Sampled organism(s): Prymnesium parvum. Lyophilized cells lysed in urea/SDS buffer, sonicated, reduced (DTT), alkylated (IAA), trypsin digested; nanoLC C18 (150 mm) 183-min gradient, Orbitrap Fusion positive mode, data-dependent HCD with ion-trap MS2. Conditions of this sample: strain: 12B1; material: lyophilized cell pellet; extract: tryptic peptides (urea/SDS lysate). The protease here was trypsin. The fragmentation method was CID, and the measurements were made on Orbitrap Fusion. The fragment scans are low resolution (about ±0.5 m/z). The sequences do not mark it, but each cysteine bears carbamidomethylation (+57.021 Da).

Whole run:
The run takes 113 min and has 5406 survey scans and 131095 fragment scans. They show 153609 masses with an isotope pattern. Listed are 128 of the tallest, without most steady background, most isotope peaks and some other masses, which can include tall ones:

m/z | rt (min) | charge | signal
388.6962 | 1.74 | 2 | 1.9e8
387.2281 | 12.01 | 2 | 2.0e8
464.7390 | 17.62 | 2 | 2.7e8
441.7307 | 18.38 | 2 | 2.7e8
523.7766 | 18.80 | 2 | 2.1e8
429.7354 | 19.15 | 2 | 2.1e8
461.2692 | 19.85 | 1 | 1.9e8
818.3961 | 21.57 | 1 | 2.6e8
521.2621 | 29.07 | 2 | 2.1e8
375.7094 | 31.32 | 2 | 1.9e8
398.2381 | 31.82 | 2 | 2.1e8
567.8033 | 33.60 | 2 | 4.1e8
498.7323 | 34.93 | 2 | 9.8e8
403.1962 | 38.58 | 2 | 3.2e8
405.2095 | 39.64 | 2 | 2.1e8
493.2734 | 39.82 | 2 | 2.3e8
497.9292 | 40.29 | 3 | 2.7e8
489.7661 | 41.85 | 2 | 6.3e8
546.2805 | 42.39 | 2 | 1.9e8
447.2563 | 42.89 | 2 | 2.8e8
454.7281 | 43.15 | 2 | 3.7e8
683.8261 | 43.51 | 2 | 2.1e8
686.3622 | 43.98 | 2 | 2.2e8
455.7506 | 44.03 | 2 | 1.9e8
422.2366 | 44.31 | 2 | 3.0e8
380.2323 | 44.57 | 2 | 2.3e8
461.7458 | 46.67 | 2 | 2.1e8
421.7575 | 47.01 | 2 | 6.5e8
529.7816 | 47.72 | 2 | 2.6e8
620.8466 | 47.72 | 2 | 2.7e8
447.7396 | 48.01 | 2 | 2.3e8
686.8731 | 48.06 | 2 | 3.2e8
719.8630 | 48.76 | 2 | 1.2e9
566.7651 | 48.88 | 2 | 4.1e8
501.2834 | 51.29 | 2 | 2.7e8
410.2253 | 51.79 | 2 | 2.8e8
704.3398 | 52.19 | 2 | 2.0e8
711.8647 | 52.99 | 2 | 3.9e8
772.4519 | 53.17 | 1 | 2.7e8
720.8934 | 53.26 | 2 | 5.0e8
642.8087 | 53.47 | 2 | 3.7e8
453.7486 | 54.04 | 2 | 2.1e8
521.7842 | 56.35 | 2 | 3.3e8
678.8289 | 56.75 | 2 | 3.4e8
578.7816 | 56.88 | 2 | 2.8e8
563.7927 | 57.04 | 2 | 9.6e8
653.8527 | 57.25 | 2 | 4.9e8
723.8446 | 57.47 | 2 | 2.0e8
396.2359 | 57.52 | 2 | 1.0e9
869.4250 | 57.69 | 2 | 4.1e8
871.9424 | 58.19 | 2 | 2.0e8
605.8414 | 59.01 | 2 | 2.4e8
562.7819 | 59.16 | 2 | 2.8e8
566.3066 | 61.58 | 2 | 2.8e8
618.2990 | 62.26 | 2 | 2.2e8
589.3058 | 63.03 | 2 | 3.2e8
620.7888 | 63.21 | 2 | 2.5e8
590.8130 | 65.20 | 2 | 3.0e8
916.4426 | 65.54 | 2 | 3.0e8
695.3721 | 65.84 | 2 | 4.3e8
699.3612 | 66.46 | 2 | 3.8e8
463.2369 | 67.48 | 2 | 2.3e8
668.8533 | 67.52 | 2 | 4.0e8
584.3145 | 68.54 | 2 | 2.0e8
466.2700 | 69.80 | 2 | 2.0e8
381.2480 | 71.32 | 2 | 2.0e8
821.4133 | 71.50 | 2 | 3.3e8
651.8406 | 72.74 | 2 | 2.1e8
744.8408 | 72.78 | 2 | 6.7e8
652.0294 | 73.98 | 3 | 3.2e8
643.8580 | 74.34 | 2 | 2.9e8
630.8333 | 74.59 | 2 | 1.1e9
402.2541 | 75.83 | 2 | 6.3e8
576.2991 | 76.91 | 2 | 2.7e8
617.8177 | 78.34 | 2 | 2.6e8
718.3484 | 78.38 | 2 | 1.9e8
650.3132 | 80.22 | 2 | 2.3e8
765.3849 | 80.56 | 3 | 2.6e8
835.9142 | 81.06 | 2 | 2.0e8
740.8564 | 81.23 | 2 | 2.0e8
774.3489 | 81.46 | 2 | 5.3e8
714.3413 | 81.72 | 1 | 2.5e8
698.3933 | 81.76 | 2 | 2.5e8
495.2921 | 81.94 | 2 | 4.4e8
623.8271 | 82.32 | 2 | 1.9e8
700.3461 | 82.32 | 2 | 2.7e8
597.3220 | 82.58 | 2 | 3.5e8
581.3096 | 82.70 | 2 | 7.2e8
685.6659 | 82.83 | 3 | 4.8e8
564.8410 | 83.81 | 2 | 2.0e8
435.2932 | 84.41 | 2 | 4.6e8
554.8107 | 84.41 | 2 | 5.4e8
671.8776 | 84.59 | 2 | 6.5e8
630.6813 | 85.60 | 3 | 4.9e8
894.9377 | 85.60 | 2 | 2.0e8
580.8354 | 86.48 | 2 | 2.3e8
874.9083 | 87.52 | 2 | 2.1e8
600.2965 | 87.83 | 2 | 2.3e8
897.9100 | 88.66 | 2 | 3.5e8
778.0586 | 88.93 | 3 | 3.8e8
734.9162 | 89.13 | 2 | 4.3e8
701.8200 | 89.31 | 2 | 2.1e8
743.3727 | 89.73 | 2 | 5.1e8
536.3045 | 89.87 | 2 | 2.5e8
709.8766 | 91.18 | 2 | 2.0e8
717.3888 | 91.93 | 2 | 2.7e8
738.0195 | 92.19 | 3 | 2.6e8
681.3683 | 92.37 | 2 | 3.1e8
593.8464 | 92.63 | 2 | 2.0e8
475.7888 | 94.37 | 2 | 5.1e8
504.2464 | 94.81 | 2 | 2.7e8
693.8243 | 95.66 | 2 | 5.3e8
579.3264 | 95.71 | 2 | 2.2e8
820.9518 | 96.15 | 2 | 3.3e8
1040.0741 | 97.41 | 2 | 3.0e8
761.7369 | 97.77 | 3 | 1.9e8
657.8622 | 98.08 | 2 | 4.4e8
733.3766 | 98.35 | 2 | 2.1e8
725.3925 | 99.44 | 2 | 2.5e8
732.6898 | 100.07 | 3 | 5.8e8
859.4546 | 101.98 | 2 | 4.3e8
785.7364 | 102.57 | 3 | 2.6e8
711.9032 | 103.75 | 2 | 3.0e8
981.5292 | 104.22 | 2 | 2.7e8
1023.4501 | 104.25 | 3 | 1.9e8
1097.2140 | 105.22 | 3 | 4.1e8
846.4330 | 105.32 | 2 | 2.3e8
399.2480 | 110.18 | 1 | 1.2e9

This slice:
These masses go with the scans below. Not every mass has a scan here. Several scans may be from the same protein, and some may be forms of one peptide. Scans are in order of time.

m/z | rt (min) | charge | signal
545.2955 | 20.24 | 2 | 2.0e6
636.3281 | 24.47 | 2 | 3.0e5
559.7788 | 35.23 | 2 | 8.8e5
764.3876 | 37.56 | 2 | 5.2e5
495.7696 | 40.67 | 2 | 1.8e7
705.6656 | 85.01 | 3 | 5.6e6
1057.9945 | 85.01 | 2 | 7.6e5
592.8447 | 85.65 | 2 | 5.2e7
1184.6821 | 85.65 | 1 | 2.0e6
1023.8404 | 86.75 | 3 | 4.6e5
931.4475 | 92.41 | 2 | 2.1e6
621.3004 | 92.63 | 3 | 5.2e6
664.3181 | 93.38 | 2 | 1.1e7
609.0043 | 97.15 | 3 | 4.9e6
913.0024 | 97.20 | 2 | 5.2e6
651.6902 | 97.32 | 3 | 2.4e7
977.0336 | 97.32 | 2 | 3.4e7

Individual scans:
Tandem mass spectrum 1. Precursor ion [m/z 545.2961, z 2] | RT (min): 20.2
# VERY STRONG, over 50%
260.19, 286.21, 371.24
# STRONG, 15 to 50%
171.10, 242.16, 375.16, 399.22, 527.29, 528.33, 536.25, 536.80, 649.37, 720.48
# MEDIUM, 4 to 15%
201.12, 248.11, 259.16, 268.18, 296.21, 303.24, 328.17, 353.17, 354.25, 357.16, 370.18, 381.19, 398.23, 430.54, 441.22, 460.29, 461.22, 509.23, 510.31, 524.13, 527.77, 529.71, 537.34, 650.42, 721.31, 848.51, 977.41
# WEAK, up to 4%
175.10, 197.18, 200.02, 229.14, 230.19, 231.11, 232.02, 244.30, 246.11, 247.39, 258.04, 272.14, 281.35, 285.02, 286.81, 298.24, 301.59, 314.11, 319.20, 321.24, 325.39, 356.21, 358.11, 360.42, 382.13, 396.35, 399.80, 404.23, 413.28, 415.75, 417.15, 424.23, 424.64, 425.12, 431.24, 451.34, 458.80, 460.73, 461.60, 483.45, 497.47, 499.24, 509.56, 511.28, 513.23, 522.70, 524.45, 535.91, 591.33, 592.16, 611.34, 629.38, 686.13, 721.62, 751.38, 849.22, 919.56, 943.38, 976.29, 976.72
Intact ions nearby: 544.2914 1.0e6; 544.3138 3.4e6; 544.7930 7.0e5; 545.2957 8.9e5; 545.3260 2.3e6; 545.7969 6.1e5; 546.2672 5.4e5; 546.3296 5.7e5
Candidates:
* IGAQATSGTGVK (prob. 98%)
Protein: CBM20 domain-containing protein (AB1Y20_023261, A0AB34JE74)
Fragment ions: 171.10 is b2, 229.14 is y2-NH3, 242.16 is b3, 286.21 is y3-NH3, 303.24 is y3, 353.17 is b4-NH3, 370.18 is b4, 404.23 is y4, 413.28 is a5, 424.23 is b5-NH3, 441.22 is b5, 536.25 is p-H2O++, 611.34 is b7-H2O, 629.38 is b7, 649.37 is y7, 650.42 is y7 M+1, 720.48 is y8, 721.31 is y8 M+1, 848.51 is y9

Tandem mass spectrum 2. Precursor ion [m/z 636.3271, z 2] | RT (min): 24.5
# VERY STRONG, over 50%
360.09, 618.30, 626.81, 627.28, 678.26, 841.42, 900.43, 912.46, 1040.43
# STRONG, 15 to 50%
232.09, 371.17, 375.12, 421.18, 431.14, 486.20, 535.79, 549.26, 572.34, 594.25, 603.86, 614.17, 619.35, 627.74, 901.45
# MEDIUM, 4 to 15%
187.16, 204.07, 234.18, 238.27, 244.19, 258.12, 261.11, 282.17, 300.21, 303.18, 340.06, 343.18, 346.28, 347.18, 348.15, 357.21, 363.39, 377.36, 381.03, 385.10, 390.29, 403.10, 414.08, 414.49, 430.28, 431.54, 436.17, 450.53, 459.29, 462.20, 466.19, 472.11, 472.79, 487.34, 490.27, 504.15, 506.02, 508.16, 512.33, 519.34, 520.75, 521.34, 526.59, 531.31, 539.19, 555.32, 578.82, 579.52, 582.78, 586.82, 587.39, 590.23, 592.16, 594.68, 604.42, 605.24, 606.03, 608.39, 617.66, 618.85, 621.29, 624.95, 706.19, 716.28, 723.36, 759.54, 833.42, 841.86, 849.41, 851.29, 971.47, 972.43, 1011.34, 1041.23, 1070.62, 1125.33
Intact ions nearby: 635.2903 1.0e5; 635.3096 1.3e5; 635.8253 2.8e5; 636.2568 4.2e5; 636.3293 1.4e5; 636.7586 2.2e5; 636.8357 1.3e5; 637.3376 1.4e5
Candidates: no confident match

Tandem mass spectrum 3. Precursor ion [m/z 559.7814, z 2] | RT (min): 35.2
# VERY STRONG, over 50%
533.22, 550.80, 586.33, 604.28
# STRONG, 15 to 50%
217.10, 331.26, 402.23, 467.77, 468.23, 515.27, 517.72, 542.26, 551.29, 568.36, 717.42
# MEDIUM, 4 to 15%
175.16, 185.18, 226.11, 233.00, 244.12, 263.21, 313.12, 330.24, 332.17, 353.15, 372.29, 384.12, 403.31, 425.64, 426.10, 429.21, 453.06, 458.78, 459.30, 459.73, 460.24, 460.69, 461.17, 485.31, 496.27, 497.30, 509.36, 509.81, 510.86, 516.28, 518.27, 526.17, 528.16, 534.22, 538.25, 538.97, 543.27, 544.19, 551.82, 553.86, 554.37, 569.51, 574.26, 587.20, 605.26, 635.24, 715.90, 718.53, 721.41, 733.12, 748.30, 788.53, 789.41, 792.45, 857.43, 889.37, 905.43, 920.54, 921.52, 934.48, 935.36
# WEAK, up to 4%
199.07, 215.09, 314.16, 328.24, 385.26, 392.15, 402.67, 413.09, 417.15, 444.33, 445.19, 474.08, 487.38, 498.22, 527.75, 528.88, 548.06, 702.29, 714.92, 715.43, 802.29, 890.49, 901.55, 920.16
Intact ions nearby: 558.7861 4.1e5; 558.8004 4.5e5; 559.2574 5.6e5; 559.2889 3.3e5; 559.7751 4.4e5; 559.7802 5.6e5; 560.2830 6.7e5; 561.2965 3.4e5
Candidates:
* SAATALAPCTR (prob. 99%)
Protein: CBM20 domain-containing protein (AB1Y20_023261, A0AB34JE74)
Fragment ions: 175.16 is y1, 313.12 is b4-H2O, 331.26 is b4, 384.12 is b5-H2O, 385.26 is b5-H2O M+1, 402.23 is b5, 497.30 is b6-H2O, 498.22 is b6-H2O M+1, 515.27 is b6, 533.22 is y4, 534.22 is y4 M+1, 550.80 is p-H2O++, 568.36 is b7-H2O, 569.51 is b7-H2O M+1, 586.33 is b7, 587.20 is b7 M+1, 604.28 is y5, 605.26 is y5 M+1, 717.42 is y6, 718.53 is y6 M+1, 788.53 is y7, 789.41 is y7 M+1

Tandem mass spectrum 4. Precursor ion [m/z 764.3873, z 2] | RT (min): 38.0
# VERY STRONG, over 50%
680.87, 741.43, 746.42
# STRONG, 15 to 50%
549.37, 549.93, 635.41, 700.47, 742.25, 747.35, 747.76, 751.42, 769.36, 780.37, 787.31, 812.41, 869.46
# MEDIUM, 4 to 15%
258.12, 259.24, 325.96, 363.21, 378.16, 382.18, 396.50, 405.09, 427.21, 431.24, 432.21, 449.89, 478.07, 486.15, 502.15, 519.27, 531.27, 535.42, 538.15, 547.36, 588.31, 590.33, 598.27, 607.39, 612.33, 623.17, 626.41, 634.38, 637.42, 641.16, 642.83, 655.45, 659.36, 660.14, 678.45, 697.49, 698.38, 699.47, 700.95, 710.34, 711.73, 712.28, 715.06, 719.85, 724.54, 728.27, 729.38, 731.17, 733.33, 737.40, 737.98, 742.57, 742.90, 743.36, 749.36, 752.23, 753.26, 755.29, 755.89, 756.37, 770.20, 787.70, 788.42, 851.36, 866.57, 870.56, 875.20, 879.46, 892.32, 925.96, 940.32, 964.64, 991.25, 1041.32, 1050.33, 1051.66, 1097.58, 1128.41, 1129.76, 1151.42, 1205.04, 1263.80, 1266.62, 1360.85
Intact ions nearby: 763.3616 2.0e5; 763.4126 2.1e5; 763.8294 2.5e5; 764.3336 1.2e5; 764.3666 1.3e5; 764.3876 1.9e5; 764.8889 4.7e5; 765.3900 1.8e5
Candidates:
* SPGSASTAGAPPATISR (prob. 99%)
Protein: CBM20 domain-containing protein (AB1Y20_023261, A0AB34JE74)
Fragment ions: 382.18 is b5-H2O, 547.36 is y5, 588.31 is b7, 626.41 is y6-H2O, 659.36 is b8, 698.38 is b9-H2O, 741.43 is y7, 742.25 is y7 M+1, 755.29 is p-H2O++, 769.36 is b10-H2O, 770.20 is b10-H2O M+1, 787.31 is b10, 812.41 is y8, 869.46 is y9, 870.56 is y9 M+1, 1266.62 is b15

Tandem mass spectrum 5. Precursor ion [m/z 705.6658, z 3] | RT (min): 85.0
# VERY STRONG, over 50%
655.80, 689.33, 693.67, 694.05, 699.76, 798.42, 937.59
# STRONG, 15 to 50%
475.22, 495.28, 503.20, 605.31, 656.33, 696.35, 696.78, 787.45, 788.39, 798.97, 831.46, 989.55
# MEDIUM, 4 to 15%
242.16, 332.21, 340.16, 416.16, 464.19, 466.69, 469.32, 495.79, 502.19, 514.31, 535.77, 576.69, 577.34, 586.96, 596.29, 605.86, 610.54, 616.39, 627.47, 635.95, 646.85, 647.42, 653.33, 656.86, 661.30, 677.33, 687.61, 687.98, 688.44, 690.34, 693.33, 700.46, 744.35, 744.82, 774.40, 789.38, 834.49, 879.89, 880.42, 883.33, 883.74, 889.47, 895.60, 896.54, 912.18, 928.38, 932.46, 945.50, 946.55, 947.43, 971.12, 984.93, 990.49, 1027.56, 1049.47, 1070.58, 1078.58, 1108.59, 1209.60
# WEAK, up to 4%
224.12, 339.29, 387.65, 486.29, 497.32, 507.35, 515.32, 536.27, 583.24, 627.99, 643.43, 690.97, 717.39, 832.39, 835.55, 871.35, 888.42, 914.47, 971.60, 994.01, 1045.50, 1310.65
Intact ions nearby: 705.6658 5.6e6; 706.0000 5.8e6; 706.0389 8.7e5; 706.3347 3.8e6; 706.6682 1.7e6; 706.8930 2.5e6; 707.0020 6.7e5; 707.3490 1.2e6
Candidates:
* QLDYWVTGYGTGGTFHGAGK (prob. 99%)
Protein: Tryptophan synthase beta chain-like PALP domain-containing protein (AB1Y20_009742, A0AB34K5D7)
Fragment ions: 224.12 is b2-H2O, 242.16 is b2, 332.21 is y4, 339.29 is b3-H2O, 340.16 is b3-NH3, 466.69 is y10++, 469.32 is y5, 495.28 is y11++, 503.20 is b4-NH3, 576.69 is y12++, 605.31 is y13++, 616.39 is y6, 655.80 is y14++, 688.44 is b5-H2O, 689.33 is b5-NH3, 690.34 is b5-NH3 M+1, 696.35 is y15-H2O++, 717.39 is y7, 774.40 is y8, 787.45 is b6-H2O, 788.39 is b6-NH3, 789.38 is b6-NH3 M+1, 798.42 is y16++, 831.46 is y9, 832.39 is y9 M+1, 879.89 is y17++, 888.42 is b7-H2O, 889.47 is b7-NH3, 932.46 is y10, 937.59 is y18++, 945.50 is b8-H2O, 947.43 is b18-H2O++, 989.55 is y11, 990.49 is y11 M+1, 994.01 is y19++, 1108.59 is b9-H2O, 1209.60 is y13, 1310.65 is y14

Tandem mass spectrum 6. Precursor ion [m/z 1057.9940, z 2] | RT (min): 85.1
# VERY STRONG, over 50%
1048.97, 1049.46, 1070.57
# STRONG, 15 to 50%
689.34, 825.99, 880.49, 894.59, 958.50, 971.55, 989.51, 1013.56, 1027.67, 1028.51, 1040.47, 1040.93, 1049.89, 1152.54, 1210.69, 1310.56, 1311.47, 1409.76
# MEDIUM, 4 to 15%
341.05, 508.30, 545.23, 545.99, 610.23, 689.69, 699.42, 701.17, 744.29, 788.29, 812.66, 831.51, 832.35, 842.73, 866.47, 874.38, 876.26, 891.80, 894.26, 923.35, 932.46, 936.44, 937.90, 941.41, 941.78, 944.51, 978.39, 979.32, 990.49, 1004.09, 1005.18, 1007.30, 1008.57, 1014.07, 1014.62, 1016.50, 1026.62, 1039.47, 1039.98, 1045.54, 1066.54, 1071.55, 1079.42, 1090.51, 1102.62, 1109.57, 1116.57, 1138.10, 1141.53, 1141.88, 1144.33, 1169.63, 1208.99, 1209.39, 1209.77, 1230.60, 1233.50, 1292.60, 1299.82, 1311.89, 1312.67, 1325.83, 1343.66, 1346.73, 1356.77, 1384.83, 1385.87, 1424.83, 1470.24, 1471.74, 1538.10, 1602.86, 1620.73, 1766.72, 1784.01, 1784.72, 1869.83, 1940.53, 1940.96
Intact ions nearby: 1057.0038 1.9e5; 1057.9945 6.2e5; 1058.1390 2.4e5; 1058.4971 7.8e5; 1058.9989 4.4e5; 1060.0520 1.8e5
The same neutral mass as scan 5, at another charge and at about the same time. Shared peaks include that scan's y9, y10, y11, y14 and y18++.
Candidates:
* QLDYWVTGYGTGGTFHGAGK (prob. 90%)
Protein: Tryptophan synthase beta chain-like PALP domain-containing protein (AB1Y20_009742, A0AB34K5D7)
Fragment ions: 689.34 is b5-NH3, 699.42 is y7-H2O, 788.29 is b6-NH3, 831.51 is y9, 932.46 is y10, 937.90 is y18++, 989.51 is y11, 990.49 is y11 M+1, 1049.46 is p-H2O++, 1109.57 is b9-NH3, 1152.54 is y12, 1292.60 is y14-H2O, 1310.56 is y14, 1311.47 is y14 M+1, 1409.76 is y15, 1471.74 is a14, 1766.72 is b16-NH3

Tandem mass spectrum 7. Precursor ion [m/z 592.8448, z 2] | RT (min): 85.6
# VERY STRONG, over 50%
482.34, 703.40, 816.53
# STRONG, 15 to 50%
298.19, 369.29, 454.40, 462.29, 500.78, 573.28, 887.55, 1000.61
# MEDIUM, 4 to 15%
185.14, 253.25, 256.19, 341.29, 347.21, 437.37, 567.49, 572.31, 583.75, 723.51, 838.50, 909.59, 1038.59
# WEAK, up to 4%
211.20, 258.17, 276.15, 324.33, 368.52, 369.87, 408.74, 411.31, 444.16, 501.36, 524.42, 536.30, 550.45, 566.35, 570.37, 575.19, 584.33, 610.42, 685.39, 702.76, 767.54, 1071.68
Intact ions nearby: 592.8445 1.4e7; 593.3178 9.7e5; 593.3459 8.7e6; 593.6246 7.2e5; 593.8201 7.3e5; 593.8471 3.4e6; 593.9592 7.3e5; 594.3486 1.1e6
Candidates:
* LALAIIQDAEK (prob. 99%)
Protein: Tryptophan synthase beta chain-like PALP domain-containing protein (AB1Y20_009742, A0AB34K5D7)
Fragment ions: 185.14 is b2, 276.15 is y2, 298.19 is b3, 341.29 is a4, 347.21 is y3, 369.29 is b4, 454.40 is a5, 462.29 is y4, 482.34 is b5, 500.78 is y9++, 567.49 is a6, 572.31 is y5-H2O, 573.28 is y5-NH3, 583.75 is p-H2O++, 685.39 is y6-H2O, 703.40 is y6, 723.51 is b7, 816.53 is y7, 838.50 is b8, 887.55 is y8, 909.59 is b9, 1000.61 is y9, 1038.59 is b10, 1071.68 is y10

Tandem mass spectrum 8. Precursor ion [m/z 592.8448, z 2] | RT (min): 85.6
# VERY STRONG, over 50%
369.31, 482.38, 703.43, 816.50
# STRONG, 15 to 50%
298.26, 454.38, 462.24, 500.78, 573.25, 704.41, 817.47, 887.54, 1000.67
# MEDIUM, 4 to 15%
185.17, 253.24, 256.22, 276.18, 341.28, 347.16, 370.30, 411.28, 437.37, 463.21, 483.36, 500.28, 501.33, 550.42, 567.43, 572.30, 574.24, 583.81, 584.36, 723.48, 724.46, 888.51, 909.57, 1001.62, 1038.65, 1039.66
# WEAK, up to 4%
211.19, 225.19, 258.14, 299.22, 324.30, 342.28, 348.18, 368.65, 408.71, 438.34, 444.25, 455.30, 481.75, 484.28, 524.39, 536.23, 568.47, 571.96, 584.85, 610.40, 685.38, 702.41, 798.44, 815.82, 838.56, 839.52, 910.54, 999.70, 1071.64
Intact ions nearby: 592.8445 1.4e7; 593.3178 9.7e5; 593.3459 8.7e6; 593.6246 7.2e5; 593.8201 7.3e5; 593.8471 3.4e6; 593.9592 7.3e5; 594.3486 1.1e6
Same precursor as scan 7 and at about the same time. The peaks in common include scan 7's y3, y4, y6, y7, y8, y9, y9++ and y10.
Candidates:
* LALAIIQDAEK (prob. 99%)
Protein: Tryptophan synthase beta chain-like PALP domain-containing protein (AB1Y20_009742, A0AB34K5D7)
Fragment ions: 185.17 is b2, 258.14 is y2-H2O, 276.18 is y2, 298.26 is b3, 341.28 is a4, 347.16 is y3, 369.31 is b4, 370.30 is b4 M+1, 454.38 is a5, 462.24 is y4, 463.21 is y4 M+1, 482.38 is b5, 483.36 is b5 M+1, 500.78 is y9++, 567.43 is a6, 572.30 is y5-H2O, 573.25 is y5-NH3, 574.24 is y5-NH3 M+1, 583.81 is p-H2O++, 703.43 is y6, 704.41 is y6 M+1, 723.48 is b7, 724.46 is b7 M+1, 816.50 is y7, 817.47 is y7 M+1, 838.56 is b8, 839.52 is b8 M+1, 887.54 is y8, 888.51 is y8 M+1, 909.57 is b9, 910.54 is b9 M+1, 1000.67 is y9, 1001.62 is y9 M+1, 1038.65 is b10, 1039.66 is b10 M+1, 1071.64 is y10

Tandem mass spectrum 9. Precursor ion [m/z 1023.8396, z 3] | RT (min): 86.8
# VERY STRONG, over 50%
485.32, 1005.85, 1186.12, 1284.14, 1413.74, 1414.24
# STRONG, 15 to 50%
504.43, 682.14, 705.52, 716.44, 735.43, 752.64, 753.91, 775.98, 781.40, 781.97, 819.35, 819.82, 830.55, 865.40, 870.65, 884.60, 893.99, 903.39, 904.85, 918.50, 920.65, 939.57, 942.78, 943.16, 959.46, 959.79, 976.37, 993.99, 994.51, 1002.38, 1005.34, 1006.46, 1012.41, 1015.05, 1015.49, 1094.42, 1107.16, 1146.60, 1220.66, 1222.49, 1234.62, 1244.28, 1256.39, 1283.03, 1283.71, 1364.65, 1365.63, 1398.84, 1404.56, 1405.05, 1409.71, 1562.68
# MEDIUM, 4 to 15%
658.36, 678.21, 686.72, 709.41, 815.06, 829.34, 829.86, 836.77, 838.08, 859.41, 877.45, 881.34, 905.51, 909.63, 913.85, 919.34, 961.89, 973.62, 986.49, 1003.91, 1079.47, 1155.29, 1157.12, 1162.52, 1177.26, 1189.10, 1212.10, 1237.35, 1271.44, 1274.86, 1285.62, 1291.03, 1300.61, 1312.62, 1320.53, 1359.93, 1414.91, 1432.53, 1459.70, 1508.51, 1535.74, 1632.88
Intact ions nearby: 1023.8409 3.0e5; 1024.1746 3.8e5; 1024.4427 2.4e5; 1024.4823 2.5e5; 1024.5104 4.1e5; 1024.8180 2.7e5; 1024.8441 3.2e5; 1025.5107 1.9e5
Candidates:
* NEDGSPVGTHPAFKPHPIQGWTPDFIPK (prob. 99%)
Protein: Tryptophan synthase beta chain-like PALP domain-containing protein (AB1Y20_009742, A0AB34K5D7)
Fragment ions: 485.32 is b5-H2O, 504.43 is y4, 716.44 is y6, 836.77 is b16++, 881.34 is y15++, 904.85 is y25+++, 943.16 is y26+++ or b26+++, 994.51 is b10, 1005.85 is b19++, 1107.16 is y19++, 1162.52 is b12, 1186.12 is y21++, 1283.71 is b24++, 1398.84 is y12, 1413.74 is b26++ or y26++, 1535.74 is y13, 1632.88 is y14

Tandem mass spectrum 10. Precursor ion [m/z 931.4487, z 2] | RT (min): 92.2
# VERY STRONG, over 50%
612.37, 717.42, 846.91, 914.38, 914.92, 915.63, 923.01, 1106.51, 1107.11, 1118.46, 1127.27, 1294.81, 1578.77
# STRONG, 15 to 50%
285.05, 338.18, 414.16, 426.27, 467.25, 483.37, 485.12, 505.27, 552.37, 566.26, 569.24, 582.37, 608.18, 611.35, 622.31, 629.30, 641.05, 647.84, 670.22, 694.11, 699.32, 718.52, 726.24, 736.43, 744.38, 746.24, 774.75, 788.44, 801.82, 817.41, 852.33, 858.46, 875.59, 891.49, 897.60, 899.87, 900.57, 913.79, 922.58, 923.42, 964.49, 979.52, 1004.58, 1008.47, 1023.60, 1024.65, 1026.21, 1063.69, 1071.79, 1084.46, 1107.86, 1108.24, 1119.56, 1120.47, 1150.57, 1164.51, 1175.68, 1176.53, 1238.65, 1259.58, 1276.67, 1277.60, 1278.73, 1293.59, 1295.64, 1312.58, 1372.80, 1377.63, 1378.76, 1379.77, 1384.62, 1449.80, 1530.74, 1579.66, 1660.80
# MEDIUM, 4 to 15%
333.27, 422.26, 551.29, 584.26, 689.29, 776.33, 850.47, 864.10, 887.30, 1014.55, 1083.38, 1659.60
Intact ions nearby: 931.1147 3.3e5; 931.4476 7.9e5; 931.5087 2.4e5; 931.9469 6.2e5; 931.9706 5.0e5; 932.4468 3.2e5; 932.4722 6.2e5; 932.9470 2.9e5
Candidates:
* FHEATTGPEILDAFEGK (prob. 99%)
Protein: Tryptophan synthase beta chain-like PALP domain-containing protein (AB1Y20_009742, A0AB34K5D7)
Fragment ions: 285.05 is b2, 333.27 is y3, 414.16 is b3, 467.25 is b4-H2O, 485.12 is b4, 551.29 is y5, 726.24 is b7-H2O, 744.38 is b7, 922.58 is p-H2O++, 923.42 is p-NH3++, 1083.38 is b10, 1118.46 is y10, 1119.56 is y10 M+1, 1175.68 is y11, 1176.53 is y11 M+1, 1259.58 is y12-NH3, 1276.67 is y12, 1293.59 is b12-H2O, 1377.63 is y13

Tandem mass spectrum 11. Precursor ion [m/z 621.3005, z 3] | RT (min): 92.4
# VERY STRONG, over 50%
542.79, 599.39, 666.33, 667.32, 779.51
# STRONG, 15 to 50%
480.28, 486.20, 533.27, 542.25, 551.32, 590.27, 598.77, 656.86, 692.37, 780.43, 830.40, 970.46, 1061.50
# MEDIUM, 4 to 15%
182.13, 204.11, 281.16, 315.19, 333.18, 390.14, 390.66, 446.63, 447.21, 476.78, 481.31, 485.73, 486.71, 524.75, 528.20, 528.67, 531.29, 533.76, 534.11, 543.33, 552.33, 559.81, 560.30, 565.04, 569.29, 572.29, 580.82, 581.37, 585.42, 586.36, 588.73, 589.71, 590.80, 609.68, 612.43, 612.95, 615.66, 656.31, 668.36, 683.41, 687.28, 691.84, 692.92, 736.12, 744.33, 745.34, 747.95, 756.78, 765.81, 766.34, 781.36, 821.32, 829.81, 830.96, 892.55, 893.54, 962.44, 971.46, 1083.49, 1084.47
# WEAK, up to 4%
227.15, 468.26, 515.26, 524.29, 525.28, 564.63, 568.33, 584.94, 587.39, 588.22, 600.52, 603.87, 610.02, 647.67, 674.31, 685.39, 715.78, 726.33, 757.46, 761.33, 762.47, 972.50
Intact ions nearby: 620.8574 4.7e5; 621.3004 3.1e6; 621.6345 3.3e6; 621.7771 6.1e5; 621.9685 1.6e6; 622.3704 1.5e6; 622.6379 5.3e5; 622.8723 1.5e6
The same neutral mass as scan 10, in a different charge state and at about the same time. Recurring here: scan 10's b7, b10, y3 and y5.
Candidates:
* FHEATTGPEILDAFEGK (prob. 99%)
Protein: Tryptophan synthase beta chain-like PALP domain-containing protein (AB1Y20_009742, A0AB34K5D7)
Fragment ions: 204.11 is y2, 315.19 is y3-H2O, 333.18 is y3, 480.28 is y4, 486.20 is b9++, 533.27 is y5-H2O or b10-H2O++, 542.25 is b10++, 551.32 is y5, 552.33 is y5 M+1, 559.81 is y10++, 598.77 is b11++, 656.31 is b12++, 666.33 is y6, 667.32 is y6 M+1, 687.28 is b6, 691.84 is b13++, 726.33 is b7-H2O, 744.33 is b7, 745.34 is b7 M+1, 765.81 is b14++, 779.51 is y7, 892.55 is y8, 970.46 is b9, 1083.49 is b10

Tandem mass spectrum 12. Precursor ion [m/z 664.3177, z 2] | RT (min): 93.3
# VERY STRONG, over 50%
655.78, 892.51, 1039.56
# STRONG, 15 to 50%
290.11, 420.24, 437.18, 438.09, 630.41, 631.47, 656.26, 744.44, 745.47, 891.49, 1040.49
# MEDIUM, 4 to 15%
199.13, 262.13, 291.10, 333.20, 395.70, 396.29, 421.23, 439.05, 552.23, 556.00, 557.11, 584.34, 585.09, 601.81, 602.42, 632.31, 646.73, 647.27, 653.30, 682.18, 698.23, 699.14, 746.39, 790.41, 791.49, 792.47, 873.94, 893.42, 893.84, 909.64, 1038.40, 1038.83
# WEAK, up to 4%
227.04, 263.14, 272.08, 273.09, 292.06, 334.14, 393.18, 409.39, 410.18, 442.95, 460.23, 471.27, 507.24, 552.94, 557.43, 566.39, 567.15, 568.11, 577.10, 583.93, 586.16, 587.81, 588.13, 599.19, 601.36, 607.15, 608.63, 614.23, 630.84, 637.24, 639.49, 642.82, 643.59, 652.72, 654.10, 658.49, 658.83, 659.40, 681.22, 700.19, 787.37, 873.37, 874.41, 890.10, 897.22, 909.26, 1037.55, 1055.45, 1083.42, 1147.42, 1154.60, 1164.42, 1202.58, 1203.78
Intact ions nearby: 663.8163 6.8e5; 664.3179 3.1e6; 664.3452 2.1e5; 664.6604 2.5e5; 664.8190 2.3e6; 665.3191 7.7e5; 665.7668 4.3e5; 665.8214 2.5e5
Candidates:
* CEFFNPLSSVK (prob. 99%)
Protein: Tryptophan synthase beta chain-like PALP domain-containing protein (AB1Y20_009742, A0AB34K5D7)
Fragment ions: 262.13 is a2, 272.08 is b2-H2O, 290.11 is b2, 333.20 is y3, 420.24 is y4, 437.18 is b3, 584.34 is b4 or y10++, 630.41 is y6, 655.78 is p-H2O++, 656.26 is p-NH3++, 681.22 is b5-NH3, 698.23 is b5, 744.44 is y7, 891.49 is y8, 1038.40 is y9, 1164.42 is b10-NH3

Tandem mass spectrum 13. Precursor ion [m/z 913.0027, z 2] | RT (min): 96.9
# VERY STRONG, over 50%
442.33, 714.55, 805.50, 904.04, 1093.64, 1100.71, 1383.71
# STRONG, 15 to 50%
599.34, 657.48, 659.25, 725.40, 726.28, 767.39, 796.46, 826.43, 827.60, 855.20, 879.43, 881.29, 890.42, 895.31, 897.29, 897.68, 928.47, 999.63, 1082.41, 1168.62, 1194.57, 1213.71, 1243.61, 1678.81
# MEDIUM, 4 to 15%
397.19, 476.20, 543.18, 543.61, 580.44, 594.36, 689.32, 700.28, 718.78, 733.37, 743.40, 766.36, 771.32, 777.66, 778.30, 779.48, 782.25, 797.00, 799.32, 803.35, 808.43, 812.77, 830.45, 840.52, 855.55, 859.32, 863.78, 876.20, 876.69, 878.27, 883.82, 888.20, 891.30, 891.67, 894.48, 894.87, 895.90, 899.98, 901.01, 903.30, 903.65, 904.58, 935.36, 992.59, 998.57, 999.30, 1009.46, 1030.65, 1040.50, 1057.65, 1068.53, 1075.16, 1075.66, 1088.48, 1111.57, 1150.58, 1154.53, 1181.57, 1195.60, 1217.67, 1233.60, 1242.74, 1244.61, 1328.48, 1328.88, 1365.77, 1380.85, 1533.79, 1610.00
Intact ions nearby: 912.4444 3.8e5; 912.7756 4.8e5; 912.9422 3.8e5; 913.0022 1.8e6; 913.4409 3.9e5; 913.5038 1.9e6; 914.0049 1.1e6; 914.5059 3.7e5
Candidates:
* SQPLADITATIGNTPVVK (prob. 99%)
Protein: Tryptophan synthase beta chain-like PALP domain-containing protein (AB1Y20_009742, A0AB34K5D7)
Fragment ions: 442.33 is y4, 543.18 is y5, 594.36 is b6-H2O, 657.48 is y6, 700.28 is y14++, 714.55 is y7, 725.40 is b7, 726.28 is b7 M+1, 805.50 is y16++, 808.43 is b8-H2O, 826.43 is b8, 827.60 is y8, 879.43 is b9-H2O, 897.29 is b9, 904.04 is p-H2O++, 928.47 is y9, 998.57 is b10, 999.63 is y10, 1093.64 is b11-H2O, 1100.71 is y11, 1111.57 is b11, 1150.58 is b12-H2O, 1168.62 is b12, 1213.71 is y12, 1328.88 is y13, 1365.77 is b14-H2O, 1383.71 is b14, 1610.00 is y16, 1678.81 is b17

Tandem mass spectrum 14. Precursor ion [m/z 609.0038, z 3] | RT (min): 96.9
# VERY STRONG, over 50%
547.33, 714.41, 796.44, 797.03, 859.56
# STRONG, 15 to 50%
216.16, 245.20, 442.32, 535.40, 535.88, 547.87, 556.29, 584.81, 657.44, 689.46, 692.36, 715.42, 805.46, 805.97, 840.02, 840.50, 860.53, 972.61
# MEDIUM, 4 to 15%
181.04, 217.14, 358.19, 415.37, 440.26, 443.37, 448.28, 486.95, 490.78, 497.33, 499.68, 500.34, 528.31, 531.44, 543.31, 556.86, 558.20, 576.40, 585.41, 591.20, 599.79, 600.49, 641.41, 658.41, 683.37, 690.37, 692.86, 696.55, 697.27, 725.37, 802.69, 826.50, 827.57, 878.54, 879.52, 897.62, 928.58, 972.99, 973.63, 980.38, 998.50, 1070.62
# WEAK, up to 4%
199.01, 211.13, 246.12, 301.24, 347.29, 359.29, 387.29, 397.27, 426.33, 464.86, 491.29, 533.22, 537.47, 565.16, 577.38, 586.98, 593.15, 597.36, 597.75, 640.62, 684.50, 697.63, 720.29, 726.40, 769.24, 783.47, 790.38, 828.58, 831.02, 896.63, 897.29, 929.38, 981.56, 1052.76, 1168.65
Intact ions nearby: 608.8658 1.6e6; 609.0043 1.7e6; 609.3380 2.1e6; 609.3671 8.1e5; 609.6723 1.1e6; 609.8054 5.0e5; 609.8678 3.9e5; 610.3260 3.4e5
Same neutral mass as scan 13, at another charge and at about the same time. Recurring here: scan 13's b12, y4, y5, y6, y7, y8, y9 and y16++.
Candidates:
* SQPLADITATIGNTPVVK (prob. 99%)
Protein: Tryptophan synthase beta chain-like PALP domain-containing protein (AB1Y20_009742, A0AB34K5D7)
Fragment ions: 216.16 is b2, 426.33 is b4, 442.32 is y4, 443.37 is y4 M+1, 464.86 is y9++, 497.33 is b5, 499.68 is b10++, 543.31 is y5, 547.33 is b11-H2O++, 556.29 is b11++, 584.81 is b12++, 657.44 is y6, 658.41 is y6 M+1, 692.36 is b14++, 714.41 is y7, 715.42 is y7 M+1, 725.37 is b7, 726.40 is b7 M+1, 796.44 is y16-H2O++, 805.46 is y16++, 826.50 is b8, 827.57 is y8, 828.58 is y8 M+1, 840.02 is b17++, 897.62 is b9, 928.58 is y9, 998.50 is b10, 1168.65 is b12

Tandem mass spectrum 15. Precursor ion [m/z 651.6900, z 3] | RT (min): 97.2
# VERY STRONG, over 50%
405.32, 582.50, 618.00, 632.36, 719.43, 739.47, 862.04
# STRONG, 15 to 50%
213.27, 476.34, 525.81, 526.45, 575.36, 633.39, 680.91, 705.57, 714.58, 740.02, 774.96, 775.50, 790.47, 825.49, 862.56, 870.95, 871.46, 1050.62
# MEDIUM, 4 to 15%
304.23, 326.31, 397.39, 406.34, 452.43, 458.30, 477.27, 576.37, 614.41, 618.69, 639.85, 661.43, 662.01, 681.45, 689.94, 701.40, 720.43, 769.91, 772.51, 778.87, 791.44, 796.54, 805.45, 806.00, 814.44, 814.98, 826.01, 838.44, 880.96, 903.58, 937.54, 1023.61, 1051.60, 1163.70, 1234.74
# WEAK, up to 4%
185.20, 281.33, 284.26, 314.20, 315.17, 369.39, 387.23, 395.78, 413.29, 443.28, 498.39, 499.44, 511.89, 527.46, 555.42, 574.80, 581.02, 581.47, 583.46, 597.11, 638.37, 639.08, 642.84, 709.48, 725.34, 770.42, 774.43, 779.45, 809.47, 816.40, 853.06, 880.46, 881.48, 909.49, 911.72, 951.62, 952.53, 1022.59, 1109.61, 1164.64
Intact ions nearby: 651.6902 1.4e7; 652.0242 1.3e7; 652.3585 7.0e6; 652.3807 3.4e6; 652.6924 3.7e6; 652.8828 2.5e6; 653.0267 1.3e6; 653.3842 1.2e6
Candidates:
* IVLAEPADAGLLASGVATER (prob. 99%)
Protein: Tryptophan synthase beta chain-like PALP domain-containing protein (AB1Y20_009742, A0AB34K5D7)
Fragment ions: 185.20 is a2, 213.27 is b2, 304.23 is y2, 326.31 is b3, 387.23 is y3-H2O, 395.78 is y8++, 397.39 is b4, 405.32 is y3, 406.34 is y3 M+1, 452.43 is y9++, 458.30 is y4-H2O, 476.34 is y4, 477.27 is y4 M+1, 498.39 is a5, 525.81 is b11++, 575.36 is y5, 576.37 is y5 M+1, 582.50 is b12++, 614.41 is y6-H2O, 618.00 is b13++, 632.36 is y6, 633.39 is y6 M+1, 661.43 is b14++, 680.91 is b15-H2O++, 689.94 is b15++, 701.40 is y7-H2O, 705.57 is y15-H2O++, 714.58 is y15++, 719.43 is y7, 720.43 is y7 M+1, 739.47 is b16++, 769.91 is y16-H2O++, 772.51 is y8-H2O, 774.96 is b17++, 778.87 is y16++, 790.47 is y8, 805.45 is y17-H2O++, 809.47 is b8, 814.44 is y17++, 825.49 is b18++, 862.56 is b9-H2O, 870.95 is y18++, 880.46 is b9, 903.58 is y9, 937.54 is b10, 1050.62 is b11, 1051.60 is b11 M+1, 1163.70 is b12, 1164.64 is b12 M+1, 1234.74 is b13

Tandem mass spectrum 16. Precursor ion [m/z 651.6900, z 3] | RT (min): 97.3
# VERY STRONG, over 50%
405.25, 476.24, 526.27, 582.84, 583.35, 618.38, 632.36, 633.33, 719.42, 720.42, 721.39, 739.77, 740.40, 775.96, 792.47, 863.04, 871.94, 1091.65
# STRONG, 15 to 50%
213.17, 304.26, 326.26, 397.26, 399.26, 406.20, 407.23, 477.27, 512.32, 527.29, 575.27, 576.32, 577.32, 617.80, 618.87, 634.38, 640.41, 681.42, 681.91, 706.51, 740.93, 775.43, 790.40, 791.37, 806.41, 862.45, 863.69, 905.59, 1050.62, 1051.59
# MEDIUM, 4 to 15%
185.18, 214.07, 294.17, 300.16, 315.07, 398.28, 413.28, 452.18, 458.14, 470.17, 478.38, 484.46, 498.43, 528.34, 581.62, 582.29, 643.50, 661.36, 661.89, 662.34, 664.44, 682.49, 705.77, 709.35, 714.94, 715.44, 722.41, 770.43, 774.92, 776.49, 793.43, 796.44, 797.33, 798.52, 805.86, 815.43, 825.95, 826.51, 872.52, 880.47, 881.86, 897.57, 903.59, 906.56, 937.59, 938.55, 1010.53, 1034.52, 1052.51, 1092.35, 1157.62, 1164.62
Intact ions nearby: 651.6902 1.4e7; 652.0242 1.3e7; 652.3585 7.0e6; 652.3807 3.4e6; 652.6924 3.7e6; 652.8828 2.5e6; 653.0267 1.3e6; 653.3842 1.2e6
The same precursor as scan 15 and at about the same time. The peaks in common include that scan's y2, y3, y4, y5, y6, y7, y8 and y9.
Candidates:
* IVLAEPADAGLLASGVATER (prob. 99%)
Protein: Tryptophan synthase beta chain-like PALP domain-containing protein (AB1Y20_009742, A0AB34K5D7)
Fragment ions: 185.18 is a2, 213.17 is b2, 304.26 is y2, 326.26 is b3, 397.26 is b4, 398.28 is b4 M+1, 405.25 is y3, 476.24 is y4, 498.43 is a5, 526.27 is b5 or b11++, 575.27 is y5, 582.84 is b12++, 617.80 is b13++, 632.36 is y6, 661.36 is b14++, 719.42 is y7, 739.77 is b16++, 775.43 is b17++, 790.40 is y8, 825.95 is b18++, 880.47 is b9, 903.59 is y9, 937.59 is b10, 1050.62 is b11

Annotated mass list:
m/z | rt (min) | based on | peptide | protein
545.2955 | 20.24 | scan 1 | IGAQATSGTGVK | CBM20 domain-containing protein (A0AB34JE74)
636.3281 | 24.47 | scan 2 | not assigned | -
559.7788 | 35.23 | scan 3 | SAATALAPCTR | CBM20 domain-containing protein (A0AB34JE74)
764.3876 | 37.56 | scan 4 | SPGSASTAGAPPATISR | CBM20 domain-containing protein (A0AB34JE74)
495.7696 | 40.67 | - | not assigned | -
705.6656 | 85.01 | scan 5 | QLDYWVTGYGTGGTFHGAGK | Tryptophan synthase beta chain-like PALP domain-containing protein (A0AB34K5D7)
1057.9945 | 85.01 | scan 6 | QLDYWVTGYGTGGTFHGAGK | Tryptophan synthase beta chain-like PALP domain-containing protein (A0AB34K5D7)
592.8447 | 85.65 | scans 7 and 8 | LALAIIQDAEK | Tryptophan synthase beta chain-like PALP domain-containing protein (A0AB34K5D7)
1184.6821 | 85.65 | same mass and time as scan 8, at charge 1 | LALAIIQDAEK | Tryptophan synthase beta chain-like PALP domain-containing protein (A0AB34K5D7)
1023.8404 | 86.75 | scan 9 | NEDGSPVGTHPAFKPHPIQGWTPDFIPK | Tryptophan synthase beta chain-like PALP domain-containing protein (A0AB34K5D7)
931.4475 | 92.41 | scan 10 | FHEATTGPEILDAFEGK | Tryptophan synthase beta chain-like PALP domain-containing protein (A0AB34K5D7)
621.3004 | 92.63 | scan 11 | FHEATTGPEILDAFEGK | Tryptophan synthase beta chain-like PALP domain-containing protein (A0AB34K5D7)
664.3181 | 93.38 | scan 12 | CEFFNPLSSVK | Tryptophan synthase beta chain-like PALP domain-containing protein (A0AB34K5D7)
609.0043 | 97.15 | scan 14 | SQPLADITATIGNTPVVK | Tryptophan synthase beta chain-like PALP domain-containing protein (A0AB34K5D7)
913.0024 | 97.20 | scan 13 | SQPLADITATIGNTPVVK | Tryptophan synthase beta chain-like PALP domain-containing protein (A0AB34K5D7)
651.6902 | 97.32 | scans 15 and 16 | IVLAEPADAGLLASGVATER | Tryptophan synthase beta chain-like PALP domain-containing protein (A0AB34K5D7)
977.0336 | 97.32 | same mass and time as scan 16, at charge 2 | IVLAEPADAGLLASGVATER | Tryptophan synthase beta chain-like PALP domain-containing protein (A0AB34K5D7)

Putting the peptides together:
- Scans 1, 3 and 4: 3 peptides of CBM20 domain-containing protein (AB1Y20_023261, A0AB34JE74). These scans cover residues 149-160, 172-188 and 694-704 of its 1026 residues.
- Scans 5, 6, 7, 8, 9, 10, 11, 12, 13, 14, 15 and 16: 7 peptides of Tryptophan synthase beta chain-like PALP domain-containing protein (AB1Y20_009742, A0AB34K5D7). These scans cover residues 35-52, 68-78, 81-91, 186-222 and 233-280 of its 390 residues.